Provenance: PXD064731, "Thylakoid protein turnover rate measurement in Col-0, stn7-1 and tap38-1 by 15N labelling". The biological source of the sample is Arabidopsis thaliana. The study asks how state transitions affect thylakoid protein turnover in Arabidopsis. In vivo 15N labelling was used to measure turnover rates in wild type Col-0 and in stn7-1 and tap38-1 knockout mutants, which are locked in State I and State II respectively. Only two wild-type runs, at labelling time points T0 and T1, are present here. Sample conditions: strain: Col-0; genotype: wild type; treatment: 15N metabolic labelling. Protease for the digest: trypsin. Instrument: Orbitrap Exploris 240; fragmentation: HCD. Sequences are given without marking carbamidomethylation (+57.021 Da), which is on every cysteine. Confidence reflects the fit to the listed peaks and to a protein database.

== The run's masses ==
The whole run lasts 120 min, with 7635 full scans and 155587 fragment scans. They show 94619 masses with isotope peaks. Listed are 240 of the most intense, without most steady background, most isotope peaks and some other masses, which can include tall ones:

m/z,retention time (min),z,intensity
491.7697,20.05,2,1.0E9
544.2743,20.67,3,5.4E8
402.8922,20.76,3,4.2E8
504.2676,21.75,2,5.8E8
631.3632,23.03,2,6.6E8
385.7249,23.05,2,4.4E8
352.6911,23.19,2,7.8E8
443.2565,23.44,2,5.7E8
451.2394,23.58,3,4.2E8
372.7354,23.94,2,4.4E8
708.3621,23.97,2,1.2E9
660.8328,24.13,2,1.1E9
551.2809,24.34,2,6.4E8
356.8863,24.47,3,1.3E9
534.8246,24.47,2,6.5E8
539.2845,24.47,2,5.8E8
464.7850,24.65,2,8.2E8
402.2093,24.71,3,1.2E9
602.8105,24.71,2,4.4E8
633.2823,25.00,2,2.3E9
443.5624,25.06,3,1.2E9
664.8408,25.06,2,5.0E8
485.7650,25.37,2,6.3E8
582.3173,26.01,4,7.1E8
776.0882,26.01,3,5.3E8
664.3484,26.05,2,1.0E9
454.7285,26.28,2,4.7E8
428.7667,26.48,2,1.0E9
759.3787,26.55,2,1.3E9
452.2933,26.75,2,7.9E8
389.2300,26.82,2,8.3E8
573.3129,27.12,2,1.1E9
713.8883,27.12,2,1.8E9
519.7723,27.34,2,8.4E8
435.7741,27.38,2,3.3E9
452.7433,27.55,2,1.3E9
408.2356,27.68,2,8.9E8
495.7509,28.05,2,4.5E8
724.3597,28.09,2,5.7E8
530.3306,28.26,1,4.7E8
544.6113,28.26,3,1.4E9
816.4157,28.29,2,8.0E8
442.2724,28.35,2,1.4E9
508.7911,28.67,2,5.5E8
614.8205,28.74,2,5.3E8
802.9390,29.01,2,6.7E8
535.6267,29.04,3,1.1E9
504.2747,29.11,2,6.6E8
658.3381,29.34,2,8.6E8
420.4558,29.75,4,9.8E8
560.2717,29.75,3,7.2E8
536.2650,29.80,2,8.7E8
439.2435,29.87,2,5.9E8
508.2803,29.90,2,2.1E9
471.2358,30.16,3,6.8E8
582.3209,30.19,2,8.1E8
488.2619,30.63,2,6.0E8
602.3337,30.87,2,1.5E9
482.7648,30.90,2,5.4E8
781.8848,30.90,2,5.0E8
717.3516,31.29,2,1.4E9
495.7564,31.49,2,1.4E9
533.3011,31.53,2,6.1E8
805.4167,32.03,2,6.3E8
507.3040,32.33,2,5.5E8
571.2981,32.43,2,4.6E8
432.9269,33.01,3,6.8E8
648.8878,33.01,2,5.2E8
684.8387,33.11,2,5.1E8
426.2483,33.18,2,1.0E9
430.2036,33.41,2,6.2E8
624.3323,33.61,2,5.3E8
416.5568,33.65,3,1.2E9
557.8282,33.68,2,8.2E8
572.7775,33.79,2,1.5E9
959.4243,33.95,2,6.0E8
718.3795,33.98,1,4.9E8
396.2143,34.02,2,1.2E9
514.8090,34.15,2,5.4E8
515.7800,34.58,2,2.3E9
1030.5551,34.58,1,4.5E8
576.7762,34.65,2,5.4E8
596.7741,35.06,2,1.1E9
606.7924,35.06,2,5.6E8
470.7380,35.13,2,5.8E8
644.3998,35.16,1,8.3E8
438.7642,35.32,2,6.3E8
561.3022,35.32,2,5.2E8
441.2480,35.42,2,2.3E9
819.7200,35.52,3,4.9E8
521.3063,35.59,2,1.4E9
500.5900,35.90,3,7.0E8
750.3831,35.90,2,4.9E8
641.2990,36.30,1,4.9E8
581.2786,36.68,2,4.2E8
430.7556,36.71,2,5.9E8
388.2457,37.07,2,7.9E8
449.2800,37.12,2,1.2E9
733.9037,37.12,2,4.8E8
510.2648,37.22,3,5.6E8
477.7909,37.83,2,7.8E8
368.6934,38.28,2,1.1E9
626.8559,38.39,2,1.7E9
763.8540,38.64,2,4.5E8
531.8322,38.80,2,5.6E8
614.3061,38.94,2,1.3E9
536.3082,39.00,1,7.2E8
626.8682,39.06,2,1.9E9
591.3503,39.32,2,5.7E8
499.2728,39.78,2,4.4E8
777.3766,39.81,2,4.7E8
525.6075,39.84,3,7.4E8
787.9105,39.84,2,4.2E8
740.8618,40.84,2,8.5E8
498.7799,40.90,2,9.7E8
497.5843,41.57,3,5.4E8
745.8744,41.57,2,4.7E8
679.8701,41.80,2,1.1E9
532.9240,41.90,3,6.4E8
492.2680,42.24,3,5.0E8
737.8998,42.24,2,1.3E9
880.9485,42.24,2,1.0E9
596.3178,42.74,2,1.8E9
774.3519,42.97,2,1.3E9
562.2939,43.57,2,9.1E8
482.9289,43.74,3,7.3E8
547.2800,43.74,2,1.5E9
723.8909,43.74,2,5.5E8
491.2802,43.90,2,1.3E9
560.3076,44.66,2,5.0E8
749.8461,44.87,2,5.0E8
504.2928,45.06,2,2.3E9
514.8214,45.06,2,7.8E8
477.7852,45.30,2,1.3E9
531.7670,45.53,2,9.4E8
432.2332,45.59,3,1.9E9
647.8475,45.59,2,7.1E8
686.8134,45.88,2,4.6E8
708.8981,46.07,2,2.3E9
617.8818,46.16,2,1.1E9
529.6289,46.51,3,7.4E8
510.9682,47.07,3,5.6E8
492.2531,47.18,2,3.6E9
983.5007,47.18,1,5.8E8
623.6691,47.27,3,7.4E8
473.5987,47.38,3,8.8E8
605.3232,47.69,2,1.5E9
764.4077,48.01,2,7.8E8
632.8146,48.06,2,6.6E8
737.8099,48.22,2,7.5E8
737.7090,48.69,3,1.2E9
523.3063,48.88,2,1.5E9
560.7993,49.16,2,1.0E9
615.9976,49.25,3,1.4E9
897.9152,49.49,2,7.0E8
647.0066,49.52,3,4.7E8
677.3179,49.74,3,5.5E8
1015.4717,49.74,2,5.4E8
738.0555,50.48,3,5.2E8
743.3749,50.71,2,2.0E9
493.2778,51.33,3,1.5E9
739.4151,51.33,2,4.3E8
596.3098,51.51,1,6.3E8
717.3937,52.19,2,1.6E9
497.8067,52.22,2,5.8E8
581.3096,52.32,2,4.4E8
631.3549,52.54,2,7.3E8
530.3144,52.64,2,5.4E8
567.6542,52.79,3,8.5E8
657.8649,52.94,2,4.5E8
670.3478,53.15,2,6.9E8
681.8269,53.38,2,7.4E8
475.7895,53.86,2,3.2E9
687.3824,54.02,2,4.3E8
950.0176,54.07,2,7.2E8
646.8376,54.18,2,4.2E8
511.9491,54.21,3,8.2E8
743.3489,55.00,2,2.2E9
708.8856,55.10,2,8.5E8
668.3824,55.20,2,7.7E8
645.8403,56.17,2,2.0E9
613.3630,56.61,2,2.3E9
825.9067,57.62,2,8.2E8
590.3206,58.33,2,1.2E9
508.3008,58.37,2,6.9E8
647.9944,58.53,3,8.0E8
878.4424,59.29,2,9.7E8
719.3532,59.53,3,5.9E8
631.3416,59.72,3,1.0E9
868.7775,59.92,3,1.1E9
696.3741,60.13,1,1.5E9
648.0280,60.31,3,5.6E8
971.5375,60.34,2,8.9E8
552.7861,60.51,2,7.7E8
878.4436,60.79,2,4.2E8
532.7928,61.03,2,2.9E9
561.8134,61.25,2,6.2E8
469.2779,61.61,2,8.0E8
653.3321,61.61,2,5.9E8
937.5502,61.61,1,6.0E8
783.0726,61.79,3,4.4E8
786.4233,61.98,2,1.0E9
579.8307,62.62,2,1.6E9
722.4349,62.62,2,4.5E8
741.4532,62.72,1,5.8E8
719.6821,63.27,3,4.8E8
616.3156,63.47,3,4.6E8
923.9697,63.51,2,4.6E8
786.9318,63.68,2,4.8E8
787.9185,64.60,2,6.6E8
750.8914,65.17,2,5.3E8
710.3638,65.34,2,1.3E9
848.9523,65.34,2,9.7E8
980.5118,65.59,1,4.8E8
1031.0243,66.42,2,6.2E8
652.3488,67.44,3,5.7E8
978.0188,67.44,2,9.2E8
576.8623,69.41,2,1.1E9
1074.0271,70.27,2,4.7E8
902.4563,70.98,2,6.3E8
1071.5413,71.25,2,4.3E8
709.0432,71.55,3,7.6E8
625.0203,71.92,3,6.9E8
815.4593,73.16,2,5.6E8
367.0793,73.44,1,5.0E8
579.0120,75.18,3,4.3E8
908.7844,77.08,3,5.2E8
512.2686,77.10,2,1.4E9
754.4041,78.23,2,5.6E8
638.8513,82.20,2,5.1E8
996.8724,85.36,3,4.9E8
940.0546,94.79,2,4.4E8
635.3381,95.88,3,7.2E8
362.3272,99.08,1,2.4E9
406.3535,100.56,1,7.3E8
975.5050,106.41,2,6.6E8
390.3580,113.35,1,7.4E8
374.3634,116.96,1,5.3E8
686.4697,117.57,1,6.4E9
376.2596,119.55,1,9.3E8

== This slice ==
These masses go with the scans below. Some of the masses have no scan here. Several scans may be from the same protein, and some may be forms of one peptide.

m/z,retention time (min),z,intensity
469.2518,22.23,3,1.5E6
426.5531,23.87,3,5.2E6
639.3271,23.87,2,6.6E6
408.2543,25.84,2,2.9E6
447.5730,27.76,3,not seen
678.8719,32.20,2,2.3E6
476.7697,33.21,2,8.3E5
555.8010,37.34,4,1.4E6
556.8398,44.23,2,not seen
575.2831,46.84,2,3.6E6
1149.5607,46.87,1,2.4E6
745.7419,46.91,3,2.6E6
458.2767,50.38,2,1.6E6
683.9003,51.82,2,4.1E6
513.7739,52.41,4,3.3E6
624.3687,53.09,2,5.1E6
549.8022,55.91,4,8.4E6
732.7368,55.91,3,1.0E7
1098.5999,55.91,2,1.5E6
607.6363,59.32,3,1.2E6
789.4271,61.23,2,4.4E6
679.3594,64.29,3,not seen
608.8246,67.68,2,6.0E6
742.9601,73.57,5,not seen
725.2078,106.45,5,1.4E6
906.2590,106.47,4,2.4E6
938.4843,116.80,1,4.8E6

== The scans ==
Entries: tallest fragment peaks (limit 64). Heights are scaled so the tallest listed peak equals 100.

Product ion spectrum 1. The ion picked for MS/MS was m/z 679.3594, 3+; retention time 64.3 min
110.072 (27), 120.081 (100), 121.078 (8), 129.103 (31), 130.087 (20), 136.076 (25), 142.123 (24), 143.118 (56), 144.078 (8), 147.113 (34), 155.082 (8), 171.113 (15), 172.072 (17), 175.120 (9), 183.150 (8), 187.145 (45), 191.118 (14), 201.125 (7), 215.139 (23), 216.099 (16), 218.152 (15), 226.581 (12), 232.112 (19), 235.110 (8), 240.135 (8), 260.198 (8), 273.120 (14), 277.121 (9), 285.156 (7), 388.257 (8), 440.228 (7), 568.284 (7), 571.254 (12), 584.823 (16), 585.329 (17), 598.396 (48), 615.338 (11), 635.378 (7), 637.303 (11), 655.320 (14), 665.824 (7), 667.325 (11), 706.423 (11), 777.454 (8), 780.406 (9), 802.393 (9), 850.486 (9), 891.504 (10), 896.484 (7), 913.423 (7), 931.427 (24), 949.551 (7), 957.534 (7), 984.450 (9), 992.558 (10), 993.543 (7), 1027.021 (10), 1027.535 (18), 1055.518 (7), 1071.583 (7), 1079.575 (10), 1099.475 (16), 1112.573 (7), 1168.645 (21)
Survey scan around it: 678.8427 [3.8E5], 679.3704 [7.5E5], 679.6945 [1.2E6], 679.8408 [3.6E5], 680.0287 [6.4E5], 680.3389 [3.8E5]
Peak assignments: 147.113 -> y1; 260.198 -> y2; 635.378 -> y5; 706.423 -> y6; 777.454 -> y7; 891.504 -> y8; 992.558 -> y9; 440.228 -> b4; 568.284 -> b5; 655.320 -> b6; 802.393 -> b7; 931.427 -> b8; 665.824 -> b12^2; 129.103 -> y1-18; 130.087 -> y1-17; 637.303 -> b6-18; 913.423 -> b8-18; 120.081 -> immonium F
Likeliest peptide: RAPDQSFELTNAAIDFLK
Conf.: high
Alternative assignments: n/a
Protein: Mitochondrial Rho GTPase 1 (MIRO1, Q8RXF8)

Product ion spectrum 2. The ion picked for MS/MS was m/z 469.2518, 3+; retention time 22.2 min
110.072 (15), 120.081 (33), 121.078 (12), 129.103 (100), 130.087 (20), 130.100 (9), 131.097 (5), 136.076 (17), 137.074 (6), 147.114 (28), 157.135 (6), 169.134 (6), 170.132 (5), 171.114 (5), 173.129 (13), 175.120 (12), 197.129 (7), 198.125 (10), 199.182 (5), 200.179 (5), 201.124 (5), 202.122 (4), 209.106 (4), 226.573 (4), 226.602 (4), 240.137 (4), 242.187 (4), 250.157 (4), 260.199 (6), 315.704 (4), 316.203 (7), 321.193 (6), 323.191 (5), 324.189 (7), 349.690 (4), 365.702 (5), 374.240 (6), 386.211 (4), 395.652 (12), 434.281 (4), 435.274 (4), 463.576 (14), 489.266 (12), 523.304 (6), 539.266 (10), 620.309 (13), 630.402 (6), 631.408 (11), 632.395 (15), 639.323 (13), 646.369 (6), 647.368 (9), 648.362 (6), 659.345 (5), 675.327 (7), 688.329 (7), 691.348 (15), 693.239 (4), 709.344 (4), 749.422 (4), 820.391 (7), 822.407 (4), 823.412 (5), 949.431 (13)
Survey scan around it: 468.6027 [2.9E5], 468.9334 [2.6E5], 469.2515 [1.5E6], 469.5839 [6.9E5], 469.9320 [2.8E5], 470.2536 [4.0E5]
Peak assignments: 147.114 -> y1; 260.199 -> y2; 374.240 -> y3; 489.266 -> y4; 620.309 -> y5; 691.348 -> y6; 820.391 -> y7; 949.431 -> y8; 539.266 -> y9^2; 639.323 -> y11^2; 129.103 -> y1-18; 130.087 -> y1-17; 242.187 -> y2-18; 198.125 -> b2-18; 349.690 -> b6-17^2; 463.576 -> prec-17^3
Likeliest peptide: KSLKEEAMDNLK
Conf.: high
Alternative assignments: n/a
Protein: Transmembrane protein (Q8L954)

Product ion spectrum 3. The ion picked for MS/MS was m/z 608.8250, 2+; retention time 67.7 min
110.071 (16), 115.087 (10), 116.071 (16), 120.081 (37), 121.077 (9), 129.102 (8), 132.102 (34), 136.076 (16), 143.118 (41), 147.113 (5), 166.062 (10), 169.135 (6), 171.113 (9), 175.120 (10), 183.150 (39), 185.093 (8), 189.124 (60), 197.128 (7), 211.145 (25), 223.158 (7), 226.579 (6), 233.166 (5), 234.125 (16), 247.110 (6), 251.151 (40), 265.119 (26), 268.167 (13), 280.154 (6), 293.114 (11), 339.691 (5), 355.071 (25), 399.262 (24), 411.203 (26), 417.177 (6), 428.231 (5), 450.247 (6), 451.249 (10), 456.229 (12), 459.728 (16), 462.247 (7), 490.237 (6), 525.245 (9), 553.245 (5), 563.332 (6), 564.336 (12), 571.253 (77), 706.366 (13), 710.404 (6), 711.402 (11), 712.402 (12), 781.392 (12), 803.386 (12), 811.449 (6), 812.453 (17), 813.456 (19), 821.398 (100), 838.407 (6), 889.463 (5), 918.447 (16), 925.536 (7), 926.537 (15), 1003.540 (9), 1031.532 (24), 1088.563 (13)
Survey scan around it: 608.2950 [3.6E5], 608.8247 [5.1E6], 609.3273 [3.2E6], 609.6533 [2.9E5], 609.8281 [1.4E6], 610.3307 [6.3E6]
Peak assignments: 175.120 -> y1; 450.247 -> y4; 563.332 -> y5; 710.404 -> y6; 811.449 -> y7; 293.114 -> b2; 265.119 -> a2; 120.081 -> immonium F; 136.076 -> immonium Y
Likeliest peptide: EYLTFLAGFR
Conf.: fairly high
Alternative assignments: n/a
Protein: Thylakoid lumenal 19 kDa protein, chloroplastic (At3g63540, P82658)

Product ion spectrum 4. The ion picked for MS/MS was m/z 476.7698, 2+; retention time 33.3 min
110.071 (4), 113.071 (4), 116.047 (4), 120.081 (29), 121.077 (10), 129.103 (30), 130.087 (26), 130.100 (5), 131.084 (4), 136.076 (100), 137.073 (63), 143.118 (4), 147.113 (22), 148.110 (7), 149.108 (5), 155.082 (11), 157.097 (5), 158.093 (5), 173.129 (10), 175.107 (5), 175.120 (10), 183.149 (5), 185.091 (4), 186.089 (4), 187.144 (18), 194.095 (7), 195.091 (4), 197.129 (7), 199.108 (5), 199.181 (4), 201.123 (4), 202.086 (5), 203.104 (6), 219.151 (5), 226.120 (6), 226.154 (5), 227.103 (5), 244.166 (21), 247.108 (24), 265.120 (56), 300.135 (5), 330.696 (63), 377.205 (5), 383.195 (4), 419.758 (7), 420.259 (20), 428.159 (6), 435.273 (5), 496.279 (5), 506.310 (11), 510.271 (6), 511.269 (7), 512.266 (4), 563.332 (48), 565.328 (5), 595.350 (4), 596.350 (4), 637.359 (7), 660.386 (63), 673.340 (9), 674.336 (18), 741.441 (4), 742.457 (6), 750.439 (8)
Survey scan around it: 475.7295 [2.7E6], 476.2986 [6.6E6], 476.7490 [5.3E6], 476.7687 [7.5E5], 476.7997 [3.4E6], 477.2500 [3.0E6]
Peak assignments: 147.113 -> y1; 377.205 -> y3; 637.359 -> y5; 750.439 -> y6; 203.104 -> b2; 129.103 -> y1-18; 130.087 -> y1-17; 185.091 -> b2-18; 175.107 -> a2; 120.081 -> immonium F
Likeliest peptide: TTLFLTEK
Conf.: fairly high
Alternative assignments: n/a
Protein: Dolichyl-diphosphooligosaccharide--protein glycosyltransferase subunit STT3B (STT3B, Q9FX21)
Another precursor seems to contribute: EYPGAFIR (2+), giving 175.120 -> y1; 435.273 -> y3; 506.310 -> y4; 563.332 -> y5; 660.386 -> y6

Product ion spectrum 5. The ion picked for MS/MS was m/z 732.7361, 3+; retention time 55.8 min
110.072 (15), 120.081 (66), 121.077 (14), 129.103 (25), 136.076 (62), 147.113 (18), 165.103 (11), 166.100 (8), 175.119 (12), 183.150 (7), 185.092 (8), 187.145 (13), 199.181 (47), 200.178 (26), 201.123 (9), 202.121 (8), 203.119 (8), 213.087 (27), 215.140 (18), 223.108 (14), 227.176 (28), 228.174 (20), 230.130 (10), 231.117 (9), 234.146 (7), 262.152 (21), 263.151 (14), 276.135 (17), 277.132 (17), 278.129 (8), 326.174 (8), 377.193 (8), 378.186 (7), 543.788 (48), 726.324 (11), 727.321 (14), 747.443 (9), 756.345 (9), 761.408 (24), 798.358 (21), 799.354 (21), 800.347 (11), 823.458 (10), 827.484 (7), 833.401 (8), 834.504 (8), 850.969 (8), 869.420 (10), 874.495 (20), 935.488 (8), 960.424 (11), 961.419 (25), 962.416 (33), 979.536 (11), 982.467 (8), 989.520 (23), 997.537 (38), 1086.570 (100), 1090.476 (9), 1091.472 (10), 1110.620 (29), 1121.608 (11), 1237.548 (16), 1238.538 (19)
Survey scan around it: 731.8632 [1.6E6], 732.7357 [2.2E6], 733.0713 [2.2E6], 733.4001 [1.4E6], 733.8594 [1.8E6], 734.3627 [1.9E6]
Peak assignments: 147.113 -> y1; 761.408 -> y7; 874.495 -> y8; 989.520 -> y9; 1086.570 -> y10; 543.788 -> y10^2; 129.103 -> b2^2; 747.443 -> b6; 997.537 -> b8; 1110.620 -> b9; 201.123 -> y2-17; 979.536 -> b8-18; 185.092 -> PD-28 internal; 187.145 -> TL-28 internal; 213.087 -> PD internal; 215.140 -> TL internal; 326.174 -> LPD internal; 120.081 -> immonium F; 136.076 -> immonium Y
Likeliest peptide: KKFETLSYLPDLSDVELAK
Conf.: fairly high
Alternative assignments: n/a
Protein: Ribulose bisphosphate carboxylase small subunit 2B, chloroplastic (RBCS-2B, P10797) (or a close relative)

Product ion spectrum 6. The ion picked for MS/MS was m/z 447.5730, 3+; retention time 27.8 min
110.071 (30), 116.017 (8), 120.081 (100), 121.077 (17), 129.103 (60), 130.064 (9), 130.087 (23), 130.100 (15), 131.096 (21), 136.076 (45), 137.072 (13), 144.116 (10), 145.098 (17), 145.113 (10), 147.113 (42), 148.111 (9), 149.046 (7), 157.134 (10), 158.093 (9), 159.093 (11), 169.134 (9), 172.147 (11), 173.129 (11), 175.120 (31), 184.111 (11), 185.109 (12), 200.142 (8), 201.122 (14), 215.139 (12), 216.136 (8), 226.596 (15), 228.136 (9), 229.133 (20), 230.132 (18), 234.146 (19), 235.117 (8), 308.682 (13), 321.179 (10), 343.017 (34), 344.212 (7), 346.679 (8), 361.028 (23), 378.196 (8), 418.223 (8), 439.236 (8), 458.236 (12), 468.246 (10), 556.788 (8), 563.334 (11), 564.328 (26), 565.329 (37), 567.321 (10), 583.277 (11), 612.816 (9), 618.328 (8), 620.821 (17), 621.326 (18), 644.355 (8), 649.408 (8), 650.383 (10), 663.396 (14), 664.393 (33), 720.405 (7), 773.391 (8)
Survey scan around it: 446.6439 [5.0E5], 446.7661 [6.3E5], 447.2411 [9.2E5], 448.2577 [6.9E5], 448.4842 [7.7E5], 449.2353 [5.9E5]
Peak assignments: 147.113 -> y1; 234.146 -> y2; 321.179 -> y3; 468.246 -> y4; 583.277 -> y5; 556.788 -> y9^2; 620.821 -> y10^2; 228.136 -> b2; 644.355 -> b5; 129.103 -> y1-18; 130.087 -> y1-17; 216.136 -> y2-18; 184.111 -> b3-17^2; 200.142 -> a2; 120.081 -> immonium F; 136.076 -> immonium Y; 621.326 -> y10^2 isotope
Likeliest peptide: VQRPYLDFSSK isolated at M+1
Conf.: high
Alternative assignments: n/a
Protein: T1N15.7 (Q9LP79)

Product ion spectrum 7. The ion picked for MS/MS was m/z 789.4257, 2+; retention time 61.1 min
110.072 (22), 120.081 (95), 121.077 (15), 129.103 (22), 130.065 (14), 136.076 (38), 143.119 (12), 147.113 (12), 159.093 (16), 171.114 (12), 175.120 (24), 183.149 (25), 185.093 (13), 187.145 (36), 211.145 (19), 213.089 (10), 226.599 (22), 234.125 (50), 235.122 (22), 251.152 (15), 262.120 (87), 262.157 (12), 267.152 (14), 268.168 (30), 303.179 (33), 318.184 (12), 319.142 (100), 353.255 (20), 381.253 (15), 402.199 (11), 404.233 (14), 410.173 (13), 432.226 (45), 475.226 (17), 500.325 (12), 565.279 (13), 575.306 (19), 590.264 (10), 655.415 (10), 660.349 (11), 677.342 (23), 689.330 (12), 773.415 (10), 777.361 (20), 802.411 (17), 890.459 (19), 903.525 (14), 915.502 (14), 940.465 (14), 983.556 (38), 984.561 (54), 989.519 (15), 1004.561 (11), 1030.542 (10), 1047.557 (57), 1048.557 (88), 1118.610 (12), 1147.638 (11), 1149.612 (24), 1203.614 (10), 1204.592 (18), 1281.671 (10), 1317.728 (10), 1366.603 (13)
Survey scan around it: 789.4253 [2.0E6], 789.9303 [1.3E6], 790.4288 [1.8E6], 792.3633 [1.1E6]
Peak assignments: none made
Likeliest peptide: no reliable match

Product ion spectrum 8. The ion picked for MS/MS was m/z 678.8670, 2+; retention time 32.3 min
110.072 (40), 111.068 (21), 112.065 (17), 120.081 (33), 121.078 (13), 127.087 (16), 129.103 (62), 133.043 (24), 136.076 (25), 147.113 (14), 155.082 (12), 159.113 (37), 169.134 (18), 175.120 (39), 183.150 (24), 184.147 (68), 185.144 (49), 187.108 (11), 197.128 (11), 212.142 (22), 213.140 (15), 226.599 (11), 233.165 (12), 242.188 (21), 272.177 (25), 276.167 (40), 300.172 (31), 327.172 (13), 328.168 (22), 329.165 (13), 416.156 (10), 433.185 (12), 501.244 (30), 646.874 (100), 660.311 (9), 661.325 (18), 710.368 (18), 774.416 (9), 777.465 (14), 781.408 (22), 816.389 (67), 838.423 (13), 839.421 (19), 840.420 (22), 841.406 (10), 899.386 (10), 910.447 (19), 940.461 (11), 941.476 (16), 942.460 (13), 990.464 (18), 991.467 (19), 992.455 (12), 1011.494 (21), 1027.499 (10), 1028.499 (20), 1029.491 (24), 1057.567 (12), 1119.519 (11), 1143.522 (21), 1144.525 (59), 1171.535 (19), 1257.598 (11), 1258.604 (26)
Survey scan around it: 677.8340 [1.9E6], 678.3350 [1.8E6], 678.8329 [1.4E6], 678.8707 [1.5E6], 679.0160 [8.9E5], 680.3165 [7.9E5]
Peak assignments: 175.120 -> y1; 276.167 -> y2; 816.389 -> y8; 1057.567 -> y10; 300.172 -> b2; 777.465 -> b7-17; 272.177 -> a2
Likeliest peptide: WLLKPVGDGDTR
Conf.: fairly high
Alternative assignments: n/a
Protein: hypothetical protein (AT9943_LOCUS7317, A0A7G2EBX1)

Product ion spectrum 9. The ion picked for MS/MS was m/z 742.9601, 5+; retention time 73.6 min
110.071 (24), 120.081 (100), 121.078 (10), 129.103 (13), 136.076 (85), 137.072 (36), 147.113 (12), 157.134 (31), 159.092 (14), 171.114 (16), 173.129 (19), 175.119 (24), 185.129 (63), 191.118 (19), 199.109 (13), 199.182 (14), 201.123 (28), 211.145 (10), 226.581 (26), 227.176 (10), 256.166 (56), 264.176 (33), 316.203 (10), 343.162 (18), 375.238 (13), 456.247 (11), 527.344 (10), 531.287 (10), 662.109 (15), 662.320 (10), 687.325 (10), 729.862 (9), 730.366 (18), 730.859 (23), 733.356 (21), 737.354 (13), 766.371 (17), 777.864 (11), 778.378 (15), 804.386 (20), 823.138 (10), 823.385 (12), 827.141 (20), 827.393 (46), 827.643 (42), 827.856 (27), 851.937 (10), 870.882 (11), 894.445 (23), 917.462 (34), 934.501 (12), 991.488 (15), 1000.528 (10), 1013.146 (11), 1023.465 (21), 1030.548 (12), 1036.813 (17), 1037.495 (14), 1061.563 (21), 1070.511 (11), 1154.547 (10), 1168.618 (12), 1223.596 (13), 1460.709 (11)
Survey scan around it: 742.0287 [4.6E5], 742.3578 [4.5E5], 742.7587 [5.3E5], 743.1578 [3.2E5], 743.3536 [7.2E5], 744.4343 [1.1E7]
Peak assignments: 175.119 -> y1; 527.344 -> y4; 264.176 -> y4^2; 687.325 -> y11^2; 870.882 -> y14^2; 778.378 -> y20^3; 185.129 -> b2; 256.166 -> b3; 157.134 -> a2; 110.071 -> immonium H; 120.081 -> immonium F
Likeliest peptide: LAAFPTACALEMVHAASLIHDDLPCMDDDPVRR isolated at M+3
Conf.: low
Alternative assignments: n/a
Protein: Heterodimeric geranylgeranyl pyrophosphate synthase small subunit, chloroplastic (GGR, Q39108), if the peptide is right

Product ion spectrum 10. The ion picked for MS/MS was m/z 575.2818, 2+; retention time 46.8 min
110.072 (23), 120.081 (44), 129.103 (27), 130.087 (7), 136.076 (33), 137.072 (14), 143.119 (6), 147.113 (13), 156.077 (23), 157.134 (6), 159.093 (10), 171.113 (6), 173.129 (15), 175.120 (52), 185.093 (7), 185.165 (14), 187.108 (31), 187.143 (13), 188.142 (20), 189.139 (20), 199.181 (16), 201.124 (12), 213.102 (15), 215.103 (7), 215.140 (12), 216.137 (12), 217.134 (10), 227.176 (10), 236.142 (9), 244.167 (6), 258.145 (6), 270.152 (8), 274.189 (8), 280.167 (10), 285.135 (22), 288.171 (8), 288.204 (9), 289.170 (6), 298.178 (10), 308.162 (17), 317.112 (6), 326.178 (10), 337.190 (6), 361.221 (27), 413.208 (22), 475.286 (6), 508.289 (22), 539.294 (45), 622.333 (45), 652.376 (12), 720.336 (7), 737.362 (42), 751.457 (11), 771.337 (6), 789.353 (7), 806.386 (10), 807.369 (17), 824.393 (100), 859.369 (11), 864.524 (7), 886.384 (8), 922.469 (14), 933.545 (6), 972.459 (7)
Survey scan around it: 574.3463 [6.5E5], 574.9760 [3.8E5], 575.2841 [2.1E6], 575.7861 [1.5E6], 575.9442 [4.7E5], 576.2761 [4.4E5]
Peak assignments: 175.120 -> y1; 274.189 -> y2; 361.221 -> y3; 508.289 -> y4; 622.333 -> y5; 737.362 -> y6; 824.393 -> y7; 413.208 -> b4; 789.353 -> b7; 720.336 -> y6-17; 806.386 -> y7-18; 807.369 -> y7-17; 308.162 -> b3-18; 771.337 -> b7-18; 185.093 -> a2; 298.178 -> a3; 173.129 -> IS-28 internal; 187.108 -> SV internal; 187.143 -> TI-28 internal; 201.124 -> IS internal; 215.140 -> TI internal; 317.112 -> SDN internal; 120.081 -> immonium F
Likeliest peptide: (pyro)-QTISDNFSVR
Conf.: high
Alternative assignments: n/a
Protein: Transmembrane protein (Q8L954)

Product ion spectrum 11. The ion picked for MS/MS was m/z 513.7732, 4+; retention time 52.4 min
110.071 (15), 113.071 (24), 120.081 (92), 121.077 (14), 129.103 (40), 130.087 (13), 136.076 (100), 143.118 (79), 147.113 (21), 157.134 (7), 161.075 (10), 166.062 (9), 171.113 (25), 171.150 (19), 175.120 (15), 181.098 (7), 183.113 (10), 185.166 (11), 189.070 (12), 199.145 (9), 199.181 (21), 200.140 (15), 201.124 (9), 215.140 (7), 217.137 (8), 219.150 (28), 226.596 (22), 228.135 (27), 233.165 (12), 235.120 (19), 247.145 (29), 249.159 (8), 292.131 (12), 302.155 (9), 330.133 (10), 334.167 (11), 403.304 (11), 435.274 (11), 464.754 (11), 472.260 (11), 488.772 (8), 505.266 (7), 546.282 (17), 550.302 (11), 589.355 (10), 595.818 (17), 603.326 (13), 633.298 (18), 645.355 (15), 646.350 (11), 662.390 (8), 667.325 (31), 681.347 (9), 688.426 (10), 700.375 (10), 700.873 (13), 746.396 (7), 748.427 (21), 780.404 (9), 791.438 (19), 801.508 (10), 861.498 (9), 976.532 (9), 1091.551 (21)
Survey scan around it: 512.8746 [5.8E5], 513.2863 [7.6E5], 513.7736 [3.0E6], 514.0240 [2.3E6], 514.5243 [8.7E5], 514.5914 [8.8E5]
Peak assignments: 147.113 -> y1; 403.304 -> y3; 748.427 -> y6; 861.498 -> y7; 976.532 -> y8; 488.772 -> y8^2; 1091.551 -> y9; 546.282 -> y9^2; 595.818 -> y10^2; 645.355 -> y11^2; 171.113 -> b2; 228.135 -> b3; 472.260 -> b5; 129.103 -> y1-18; 130.087 -> y1-17; 700.375 -> y12-18^2; 700.873 -> y12-17^2; 143.118 -> a2; 200.140 -> a3; 302.155 -> GML internal; 330.133 -> VDD internal; 136.076 -> immonium Y
Likeliest peptide: AVGMLYQVVDDITEDKKK
Conf.: high
Alternative assignments: n/a
Protein: Heterodimeric geranylgeranyl pyrophosphate synthase small subunit, chloroplastic (GGR, Q39108)

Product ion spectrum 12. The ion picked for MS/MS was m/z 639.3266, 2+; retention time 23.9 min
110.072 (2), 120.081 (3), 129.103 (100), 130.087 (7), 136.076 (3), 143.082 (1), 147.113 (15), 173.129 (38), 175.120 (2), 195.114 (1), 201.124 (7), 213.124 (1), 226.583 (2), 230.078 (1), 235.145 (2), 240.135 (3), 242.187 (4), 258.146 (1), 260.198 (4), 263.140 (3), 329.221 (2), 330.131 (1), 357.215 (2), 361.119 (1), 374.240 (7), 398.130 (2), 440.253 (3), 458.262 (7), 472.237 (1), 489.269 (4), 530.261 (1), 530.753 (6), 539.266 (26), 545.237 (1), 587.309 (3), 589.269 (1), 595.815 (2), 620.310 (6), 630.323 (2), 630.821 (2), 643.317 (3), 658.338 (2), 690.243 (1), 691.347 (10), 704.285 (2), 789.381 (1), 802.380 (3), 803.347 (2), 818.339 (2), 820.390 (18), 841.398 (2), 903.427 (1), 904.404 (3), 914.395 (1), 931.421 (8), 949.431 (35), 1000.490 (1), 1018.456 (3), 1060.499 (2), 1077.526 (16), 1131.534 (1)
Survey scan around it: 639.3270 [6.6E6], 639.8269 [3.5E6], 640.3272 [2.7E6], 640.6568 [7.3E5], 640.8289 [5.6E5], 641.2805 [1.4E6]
Against scan 2, this peptide measures about 128.09 Da lighter. Recurring here: scan 2's y2, y3, y4, y5, y6, y7, y8 and y9^2.
Peak assignments: 147.113 -> y1; 260.198 -> y2; 374.240 -> y3; 489.269 -> y4; 620.310 -> y5; 691.347 -> y6; 820.390 -> y7; 949.431 -> y8; 1077.526 -> y9; 539.266 -> y9^2; 595.815 -> y10^2; 201.124 -> b2; 329.221 -> b3; 458.262 -> b4; 587.309 -> b5; 658.338 -> b6; 789.381 -> b7; 904.404 -> b8; 1018.456 -> b9; 1131.534 -> b10; 129.103 -> y1-18; 130.087 -> y1-17; 242.187 -> y2-18; 357.215 -> y3-17; 472.237 -> y4-17; 802.380 -> y7-18; 931.421 -> y8-18; 1060.499 -> y9-17; 530.261 -> y9-18^2; 530.753 -> y9-17^2; 440.253 -> b4-18; 173.129 -> a2; 630.323 -> prec-18^2; 630.821 -> prec-17^2; 230.078 -> DN internal; 240.135 -> KE-18 internal; 258.146 -> KE internal; 330.131 -> EEA internal; 361.119 -> MDN internal
Likeliest peptide: SLKEEAMDNLK
Conf.: high
Alternative assignments: n/a
Protein: Transmembrane protein (Q8L954)

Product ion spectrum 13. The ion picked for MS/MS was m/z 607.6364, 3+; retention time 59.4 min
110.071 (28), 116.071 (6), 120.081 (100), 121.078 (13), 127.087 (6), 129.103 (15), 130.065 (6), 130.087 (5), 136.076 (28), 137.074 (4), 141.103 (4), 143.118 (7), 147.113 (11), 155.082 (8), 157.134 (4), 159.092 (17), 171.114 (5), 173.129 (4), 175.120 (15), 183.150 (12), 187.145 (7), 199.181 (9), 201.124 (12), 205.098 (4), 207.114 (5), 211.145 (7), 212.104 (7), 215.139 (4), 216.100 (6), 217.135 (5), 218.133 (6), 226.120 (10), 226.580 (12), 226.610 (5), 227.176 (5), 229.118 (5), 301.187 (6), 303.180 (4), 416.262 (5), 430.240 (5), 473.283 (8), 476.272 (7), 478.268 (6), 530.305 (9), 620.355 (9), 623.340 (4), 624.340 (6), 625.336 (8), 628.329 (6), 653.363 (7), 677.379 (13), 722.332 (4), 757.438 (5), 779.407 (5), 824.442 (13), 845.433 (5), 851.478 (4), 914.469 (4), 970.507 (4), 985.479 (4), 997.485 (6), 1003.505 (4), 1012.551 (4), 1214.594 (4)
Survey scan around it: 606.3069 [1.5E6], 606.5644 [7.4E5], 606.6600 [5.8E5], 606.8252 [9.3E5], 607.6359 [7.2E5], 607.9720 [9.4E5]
Peak assignments: 175.120 -> y1; 303.180 -> y2; 416.262 -> y3; 530.305 -> y4; 677.379 -> y5; 824.442 -> y6; 1214.594 -> y9; 845.433 -> y13^2; 722.332 -> b6; 110.071 -> immonium H; 120.081 -> immonium F
Likeliest peptide: MPQLHDFQFFNIQR
Conf.: high
Alternative assignments: n/a
Protein: ISWI chromatin-remodeling complex ATPase CHR17 (CHR17, F4JY24) (or a close relative)

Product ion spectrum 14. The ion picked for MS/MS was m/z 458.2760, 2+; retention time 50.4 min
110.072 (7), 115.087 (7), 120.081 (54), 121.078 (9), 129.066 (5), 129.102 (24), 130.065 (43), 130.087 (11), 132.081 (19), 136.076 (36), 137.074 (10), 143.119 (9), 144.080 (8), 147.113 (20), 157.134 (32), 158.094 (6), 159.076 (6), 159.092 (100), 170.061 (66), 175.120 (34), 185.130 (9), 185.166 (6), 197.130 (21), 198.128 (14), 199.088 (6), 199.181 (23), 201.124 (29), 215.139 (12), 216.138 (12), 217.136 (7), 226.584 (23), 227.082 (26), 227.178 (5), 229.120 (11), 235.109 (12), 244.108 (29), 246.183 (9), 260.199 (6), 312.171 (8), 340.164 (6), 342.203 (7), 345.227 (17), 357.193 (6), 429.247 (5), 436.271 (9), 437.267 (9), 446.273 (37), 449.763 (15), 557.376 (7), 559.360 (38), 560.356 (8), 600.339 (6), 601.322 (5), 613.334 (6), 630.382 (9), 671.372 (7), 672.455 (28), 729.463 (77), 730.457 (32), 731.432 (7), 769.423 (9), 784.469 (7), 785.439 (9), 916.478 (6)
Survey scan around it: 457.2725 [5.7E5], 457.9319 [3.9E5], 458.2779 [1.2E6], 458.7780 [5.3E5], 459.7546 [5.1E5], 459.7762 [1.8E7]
Peak assignments: 175.120 -> y1; 345.227 -> y3; 446.273 -> y4; 559.360 -> y5; 729.463 -> y7; 244.108 -> b2; 357.193 -> b3; 158.094 -> y1-17; 429.247 -> y4-17; 449.763 -> prec-17^2; 159.092 -> immonium W
Likeliest peptide: WGLITGLR
Conf.: high
Alternative assignments: n/a
Protein: T1N15.7 (Q9LP79)

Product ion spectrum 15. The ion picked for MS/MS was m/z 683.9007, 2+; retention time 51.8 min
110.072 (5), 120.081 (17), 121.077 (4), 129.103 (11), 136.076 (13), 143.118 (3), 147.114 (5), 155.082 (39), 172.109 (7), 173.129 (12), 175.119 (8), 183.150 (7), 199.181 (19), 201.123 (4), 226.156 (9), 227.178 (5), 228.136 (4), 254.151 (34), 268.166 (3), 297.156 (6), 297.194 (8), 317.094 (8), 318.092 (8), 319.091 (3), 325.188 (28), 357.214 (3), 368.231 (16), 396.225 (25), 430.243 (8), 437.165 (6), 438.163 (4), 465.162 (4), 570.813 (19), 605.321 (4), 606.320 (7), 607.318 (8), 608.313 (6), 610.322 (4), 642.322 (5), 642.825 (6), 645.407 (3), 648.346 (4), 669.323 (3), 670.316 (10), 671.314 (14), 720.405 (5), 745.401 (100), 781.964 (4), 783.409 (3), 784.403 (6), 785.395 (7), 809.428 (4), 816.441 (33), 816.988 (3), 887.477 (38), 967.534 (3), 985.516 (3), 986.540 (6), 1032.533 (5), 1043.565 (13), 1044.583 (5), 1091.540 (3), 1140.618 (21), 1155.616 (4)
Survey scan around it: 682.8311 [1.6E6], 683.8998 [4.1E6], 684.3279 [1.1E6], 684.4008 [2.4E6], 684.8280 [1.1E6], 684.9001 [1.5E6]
Peak assignments: 175.119 -> y1; 430.243 -> y4; 648.346 -> y6; 745.401 -> y7; 816.441 -> y8; 887.477 -> y9; 986.540 -> y10; 1043.565 -> y11; 1140.618 -> y12; 570.813 -> y12^2; 227.178 -> b2; 199.181 -> a2; 155.082 -> PG internal; 228.136 -> GVA internal; 254.151 -> PGV internal; 268.166 -> IPG internal; 325.188 -> PGVA internal; 396.225 -> PGVAA internal; 120.081 -> immonium F
Likeliest peptide: LIPGVAAPAFPGTR
Conf.: high
Alternative assignments: n/a
Protein: hypothetical protein (AT9943_LOCUS7317, A0A7G2EBX1)

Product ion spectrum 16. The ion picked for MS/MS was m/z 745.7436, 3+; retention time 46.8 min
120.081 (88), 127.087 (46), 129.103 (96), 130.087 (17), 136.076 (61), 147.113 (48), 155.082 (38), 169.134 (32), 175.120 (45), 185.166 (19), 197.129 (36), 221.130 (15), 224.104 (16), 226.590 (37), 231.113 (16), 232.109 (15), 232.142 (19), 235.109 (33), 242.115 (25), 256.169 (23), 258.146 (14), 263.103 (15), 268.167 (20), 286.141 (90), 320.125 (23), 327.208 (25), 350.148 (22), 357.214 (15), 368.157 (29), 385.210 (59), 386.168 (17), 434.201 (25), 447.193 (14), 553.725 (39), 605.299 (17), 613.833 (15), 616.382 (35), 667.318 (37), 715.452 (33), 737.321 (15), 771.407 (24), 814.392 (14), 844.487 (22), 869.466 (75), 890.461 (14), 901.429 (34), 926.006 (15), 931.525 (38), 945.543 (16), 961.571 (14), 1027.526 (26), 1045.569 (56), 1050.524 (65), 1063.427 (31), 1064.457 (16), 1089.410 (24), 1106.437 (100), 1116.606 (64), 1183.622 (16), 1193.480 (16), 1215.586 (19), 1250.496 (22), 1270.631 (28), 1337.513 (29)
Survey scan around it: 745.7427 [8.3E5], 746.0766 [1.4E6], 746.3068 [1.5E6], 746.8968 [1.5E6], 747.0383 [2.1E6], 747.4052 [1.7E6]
Peak assignments: 147.113 -> y1; 605.299 -> y5; 890.461 -> y8; 1027.526 -> y9; 1183.622 -> y11; 1270.631 -> y12; 771.407 -> y15^2; 869.466 -> y17^2; 926.006 -> y18^2; 286.141 -> b3; 385.210 -> b4; 129.103 -> y1-18; 130.087 -> y1-17; 258.146 -> a3; 357.214 -> a4; 268.167 -> PVA internal
Likeliest peptide: ADVVIPVATVSGVHATINTNEK
Conf.: fairly high
Alternative assignments: n/a
Protein: hypothetical protein (AT9943_LOCUS7317, A0A7G2EBX1)

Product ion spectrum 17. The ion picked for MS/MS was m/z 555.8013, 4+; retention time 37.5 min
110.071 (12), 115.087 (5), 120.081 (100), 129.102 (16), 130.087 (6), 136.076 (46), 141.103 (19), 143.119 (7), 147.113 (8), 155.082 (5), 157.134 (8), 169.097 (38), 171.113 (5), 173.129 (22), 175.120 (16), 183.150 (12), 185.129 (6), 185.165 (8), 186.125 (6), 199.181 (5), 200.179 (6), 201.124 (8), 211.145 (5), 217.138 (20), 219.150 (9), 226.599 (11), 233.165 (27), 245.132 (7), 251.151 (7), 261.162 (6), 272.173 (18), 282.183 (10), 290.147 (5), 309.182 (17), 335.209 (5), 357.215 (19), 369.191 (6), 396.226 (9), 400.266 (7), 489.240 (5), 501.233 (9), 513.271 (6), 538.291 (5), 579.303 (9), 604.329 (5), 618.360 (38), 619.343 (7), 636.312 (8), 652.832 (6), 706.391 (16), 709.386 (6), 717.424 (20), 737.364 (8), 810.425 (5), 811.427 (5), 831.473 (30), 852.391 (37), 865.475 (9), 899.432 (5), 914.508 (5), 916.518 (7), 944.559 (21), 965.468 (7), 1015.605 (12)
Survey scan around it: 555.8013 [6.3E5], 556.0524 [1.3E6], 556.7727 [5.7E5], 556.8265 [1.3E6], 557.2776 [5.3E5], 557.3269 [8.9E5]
Peak assignments: 175.120 -> y1; 272.173 -> y2; 400.266 -> y3; 914.508 -> y8; 579.303 -> y10^2; 652.832 -> y11^2; 709.386 -> y12^2; 201.124 -> b2; 706.391 -> b7; 916.518 -> b9; 513.271 -> y9-17^2; 173.129 -> a2; 110.071 -> immonium H; 120.081 -> immonium F
Likeliest peptide: TVLHPTGPLFDQDSQALKPR
Conf.: fairly high
Alternative assignments: n/a
Protein: Mitochondrial Rho GTPase 1 (MIRO1, Q8RXF8)

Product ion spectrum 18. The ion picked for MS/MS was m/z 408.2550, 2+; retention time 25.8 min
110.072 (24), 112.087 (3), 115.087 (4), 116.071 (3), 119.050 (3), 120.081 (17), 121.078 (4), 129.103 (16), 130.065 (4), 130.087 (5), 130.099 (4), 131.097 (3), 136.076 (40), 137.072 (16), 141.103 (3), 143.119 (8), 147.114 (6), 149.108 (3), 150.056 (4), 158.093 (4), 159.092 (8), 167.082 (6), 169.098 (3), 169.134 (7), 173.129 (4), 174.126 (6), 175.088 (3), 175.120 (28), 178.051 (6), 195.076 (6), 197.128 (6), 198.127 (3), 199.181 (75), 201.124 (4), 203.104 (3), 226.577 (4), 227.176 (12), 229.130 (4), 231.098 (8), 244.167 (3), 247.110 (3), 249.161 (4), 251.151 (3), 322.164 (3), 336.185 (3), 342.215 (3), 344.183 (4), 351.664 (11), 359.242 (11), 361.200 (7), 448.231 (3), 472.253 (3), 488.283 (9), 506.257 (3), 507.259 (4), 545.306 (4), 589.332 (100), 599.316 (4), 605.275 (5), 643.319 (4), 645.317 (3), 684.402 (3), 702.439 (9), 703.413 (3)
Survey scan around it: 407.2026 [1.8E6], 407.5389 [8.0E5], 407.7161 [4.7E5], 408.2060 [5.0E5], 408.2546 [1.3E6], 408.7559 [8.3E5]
Peak assignments: 175.120 -> y1; 359.242 -> y3; 488.283 -> y4; 589.332 -> y5; 227.176 -> b2; 158.093 -> y1-17; 229.130 -> y2-17; 342.215 -> y3-17; 684.402 -> y6-18; 199.181 -> a2; 203.104 -> TE-28 internal; 231.098 -> TE internal; 344.183 -> ITE internal; 112.087 -> immonium R-17
Likeliest peptide: LITEIAR
Conf.: low
Alternative assignments: n/a
Protein: Heterodimeric geranylgeranyl pyrophosphate synthase small subunit, chloroplastic (GGR, Q39108), if the peptide is right

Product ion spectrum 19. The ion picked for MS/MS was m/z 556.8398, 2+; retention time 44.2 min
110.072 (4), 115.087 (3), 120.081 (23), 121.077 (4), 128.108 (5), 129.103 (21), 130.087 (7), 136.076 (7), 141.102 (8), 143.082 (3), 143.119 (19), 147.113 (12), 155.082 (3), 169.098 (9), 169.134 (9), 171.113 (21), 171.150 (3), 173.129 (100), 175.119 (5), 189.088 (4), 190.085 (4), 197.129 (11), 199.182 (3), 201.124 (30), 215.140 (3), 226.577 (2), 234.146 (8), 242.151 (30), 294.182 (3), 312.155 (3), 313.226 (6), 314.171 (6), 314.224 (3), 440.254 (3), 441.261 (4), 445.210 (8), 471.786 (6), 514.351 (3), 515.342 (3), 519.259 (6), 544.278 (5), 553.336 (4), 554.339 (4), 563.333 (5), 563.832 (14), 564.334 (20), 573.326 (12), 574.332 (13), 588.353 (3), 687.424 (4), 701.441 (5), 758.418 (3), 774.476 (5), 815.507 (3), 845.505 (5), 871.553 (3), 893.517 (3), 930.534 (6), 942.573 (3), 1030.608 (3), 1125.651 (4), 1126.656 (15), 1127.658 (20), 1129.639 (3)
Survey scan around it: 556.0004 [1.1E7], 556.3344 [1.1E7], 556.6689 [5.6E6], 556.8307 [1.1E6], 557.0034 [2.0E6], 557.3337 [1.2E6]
Peak assignments: 147.113 -> y1; 774.476 -> y8; 845.505 -> y9; 942.573 -> y10; 471.786 -> y10^2; 171.113 -> b2; 129.103 -> y1-18; 130.087 -> y1-17; 143.119 -> a2
Likeliest peptide: GIPASLGVLGTK
Conf.: fairly high
Alternative assignments: n/a
Protein: Probable methyltransferase PMT3 (At4g14360, Q93YV7)

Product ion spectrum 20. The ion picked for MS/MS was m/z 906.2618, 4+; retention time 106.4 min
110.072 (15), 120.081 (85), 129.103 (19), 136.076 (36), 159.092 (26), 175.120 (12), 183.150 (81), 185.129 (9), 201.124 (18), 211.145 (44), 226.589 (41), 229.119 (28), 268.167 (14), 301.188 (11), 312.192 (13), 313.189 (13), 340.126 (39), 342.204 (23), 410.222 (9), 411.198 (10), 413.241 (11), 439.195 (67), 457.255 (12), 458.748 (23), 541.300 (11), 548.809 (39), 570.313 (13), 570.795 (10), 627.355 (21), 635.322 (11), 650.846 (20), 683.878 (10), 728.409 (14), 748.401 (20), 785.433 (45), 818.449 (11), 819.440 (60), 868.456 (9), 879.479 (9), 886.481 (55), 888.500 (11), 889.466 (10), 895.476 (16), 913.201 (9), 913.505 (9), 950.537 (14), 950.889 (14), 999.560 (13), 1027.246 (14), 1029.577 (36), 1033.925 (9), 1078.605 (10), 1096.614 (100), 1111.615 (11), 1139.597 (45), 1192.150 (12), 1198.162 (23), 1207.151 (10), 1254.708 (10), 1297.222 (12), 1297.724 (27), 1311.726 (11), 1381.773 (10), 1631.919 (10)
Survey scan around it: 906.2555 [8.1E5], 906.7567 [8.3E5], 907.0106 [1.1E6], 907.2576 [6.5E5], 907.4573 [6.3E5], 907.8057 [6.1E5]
Peak assignments: 175.120 -> y1; 457.255 -> y4; 627.355 -> y6; 728.409 -> y7; 785.433 -> y8; 886.481 -> y9; 999.560 -> y10; 1096.614 -> y11; 548.809 -> y11^2; 1381.773 -> y14; 1631.919 -> y16; 1192.150 -> y23^2; 1297.222 -> y25^2; 340.126 -> b3; 439.195 -> b4; 635.322 -> b6; 748.401 -> b7; 819.440 -> b8; 410.222 -> b8^2; 458.748 -> b9^2; 1029.577 -> b10; 1207.151 -> b23^2; 868.456 -> y9-18; 1078.605 -> y11-18; 1198.162 -> b23-18^2; 1254.708 -> b24-18^2; 411.198 -> a4; 183.150 -> PL-28 internal; 185.129 -> LA internal; 211.145 -> PL internal; 268.167 -> PIG internal; 312.192 -> TIP internal; 110.072 -> immonium H; 120.081 -> immonium F; 1297.724 -> y25^2 isotope
Likeliest peptide: DSHVPVLAPLPIGFAVFMVHLATIPITGTGINPAR
Conf.: high
Alternative assignments: n/a
Protein: Aquaporin PIP2-1 (PIP2-1, P43286) (or a close relative)

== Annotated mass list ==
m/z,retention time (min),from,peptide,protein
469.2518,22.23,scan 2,KSLKEEAMDNLK,Transmembrane protein (Q8L954)
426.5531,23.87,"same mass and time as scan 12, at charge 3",SLKEEAMDNLK,Transmembrane protein (Q8L954)
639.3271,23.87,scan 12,SLKEEAMDNLK,Transmembrane protein (Q8L954)
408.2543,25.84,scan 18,LITEIAR (uncertain),"GGR, if the peptide is right"
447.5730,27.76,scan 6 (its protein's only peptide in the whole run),VQRPYLDFSSK isolated at M+1,T1N15.7 (Q9LP79) (rests on one peptide)
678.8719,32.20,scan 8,WLLKPVGDGDTR,hypothetical protein (A0A7G2EBX1)
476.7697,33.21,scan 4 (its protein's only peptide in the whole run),TTLFLTEK,STT3B (rests on one peptide)
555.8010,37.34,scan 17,TVLHPTGPLFDQDSQALKPR,MIRO1
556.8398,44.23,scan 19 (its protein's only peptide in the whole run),GIPASLGVLGTK,At4g14360 (rests on one peptide)
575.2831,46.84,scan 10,(pyro)-QTISDNFSVR,Transmembrane protein (Q8L954)
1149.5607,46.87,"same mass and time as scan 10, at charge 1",(pyro)-QTISDNFSVR,Transmembrane protein (Q8L954)
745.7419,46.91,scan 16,ADVVIPVATVSGVHATINTNEK,hypothetical protein (A0A7G2EBX1)
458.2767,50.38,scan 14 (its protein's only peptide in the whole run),WGLITGLR,T1N15.7 (Q9LP79) (rests on one peptide)
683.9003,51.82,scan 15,LIPGVAAPAFPGTR,hypothetical protein (A0A7G2EBX1)
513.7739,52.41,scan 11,AVGMLYQVVDDITEDKKK,GGR
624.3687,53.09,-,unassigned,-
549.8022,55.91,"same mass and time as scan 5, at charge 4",KKFETLSYLPDLSDVELAK,RBCS-2B (or a close relative)
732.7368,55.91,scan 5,KKFETLSYLPDLSDVELAK,RBCS-2B (or a close relative)
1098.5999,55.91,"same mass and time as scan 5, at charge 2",KKFETLSYLPDLSDVELAK,RBCS-2B (or a close relative)
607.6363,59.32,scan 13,MPQLHDFQFFNIQR,CHR17 (or a close relative)
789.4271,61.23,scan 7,unassigned,-
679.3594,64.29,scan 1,RAPDQSFELTNAAIDFLK,MIRO1
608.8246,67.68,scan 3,EYLTFLAGFR,At3g63540
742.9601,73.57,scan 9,LAAFPTACALEMVHAASLIHDDLPCMDDDPVRR isolated at M+3 (uncertain),"GGR, if the peptide is right"
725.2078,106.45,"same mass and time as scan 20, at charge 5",DSHVPVLAPLPIGFAVFMVHLATIPITGTGINPAR,PIP2-1 (or a close relative)
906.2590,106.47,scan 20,DSHVPVLAPLPIGFAVFMVHLATIPITGTGINPAR,PIP2-1 (or a close relative)
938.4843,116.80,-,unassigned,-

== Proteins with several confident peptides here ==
- Scans 1 and 17: 2 peptides of Mitochondrial Rho GTPase 1 (MIRO1, Q8RXF8). These scans cover residues 179-198 and 308-325 of its 648 residues.
- Scans 2, 10 and 12: 3 peptides of Transmembrane protein (Q8L954). These scans cover residues 125-136 and 183-192 of its 266 residues.
- Scans 6 and 14: 2 peptides of T1N15.7 (Q9LP79). These scans cover residues 183-193 and 195-202 of its 343 residues.
- Scans 8, 15 and 16: 3 peptides of hypothetical protein (AT9943_LOCUS7317, A0A7G2EBX1). These scans cover residues 718-729, 757-778 and 798-811 of its 840 residues.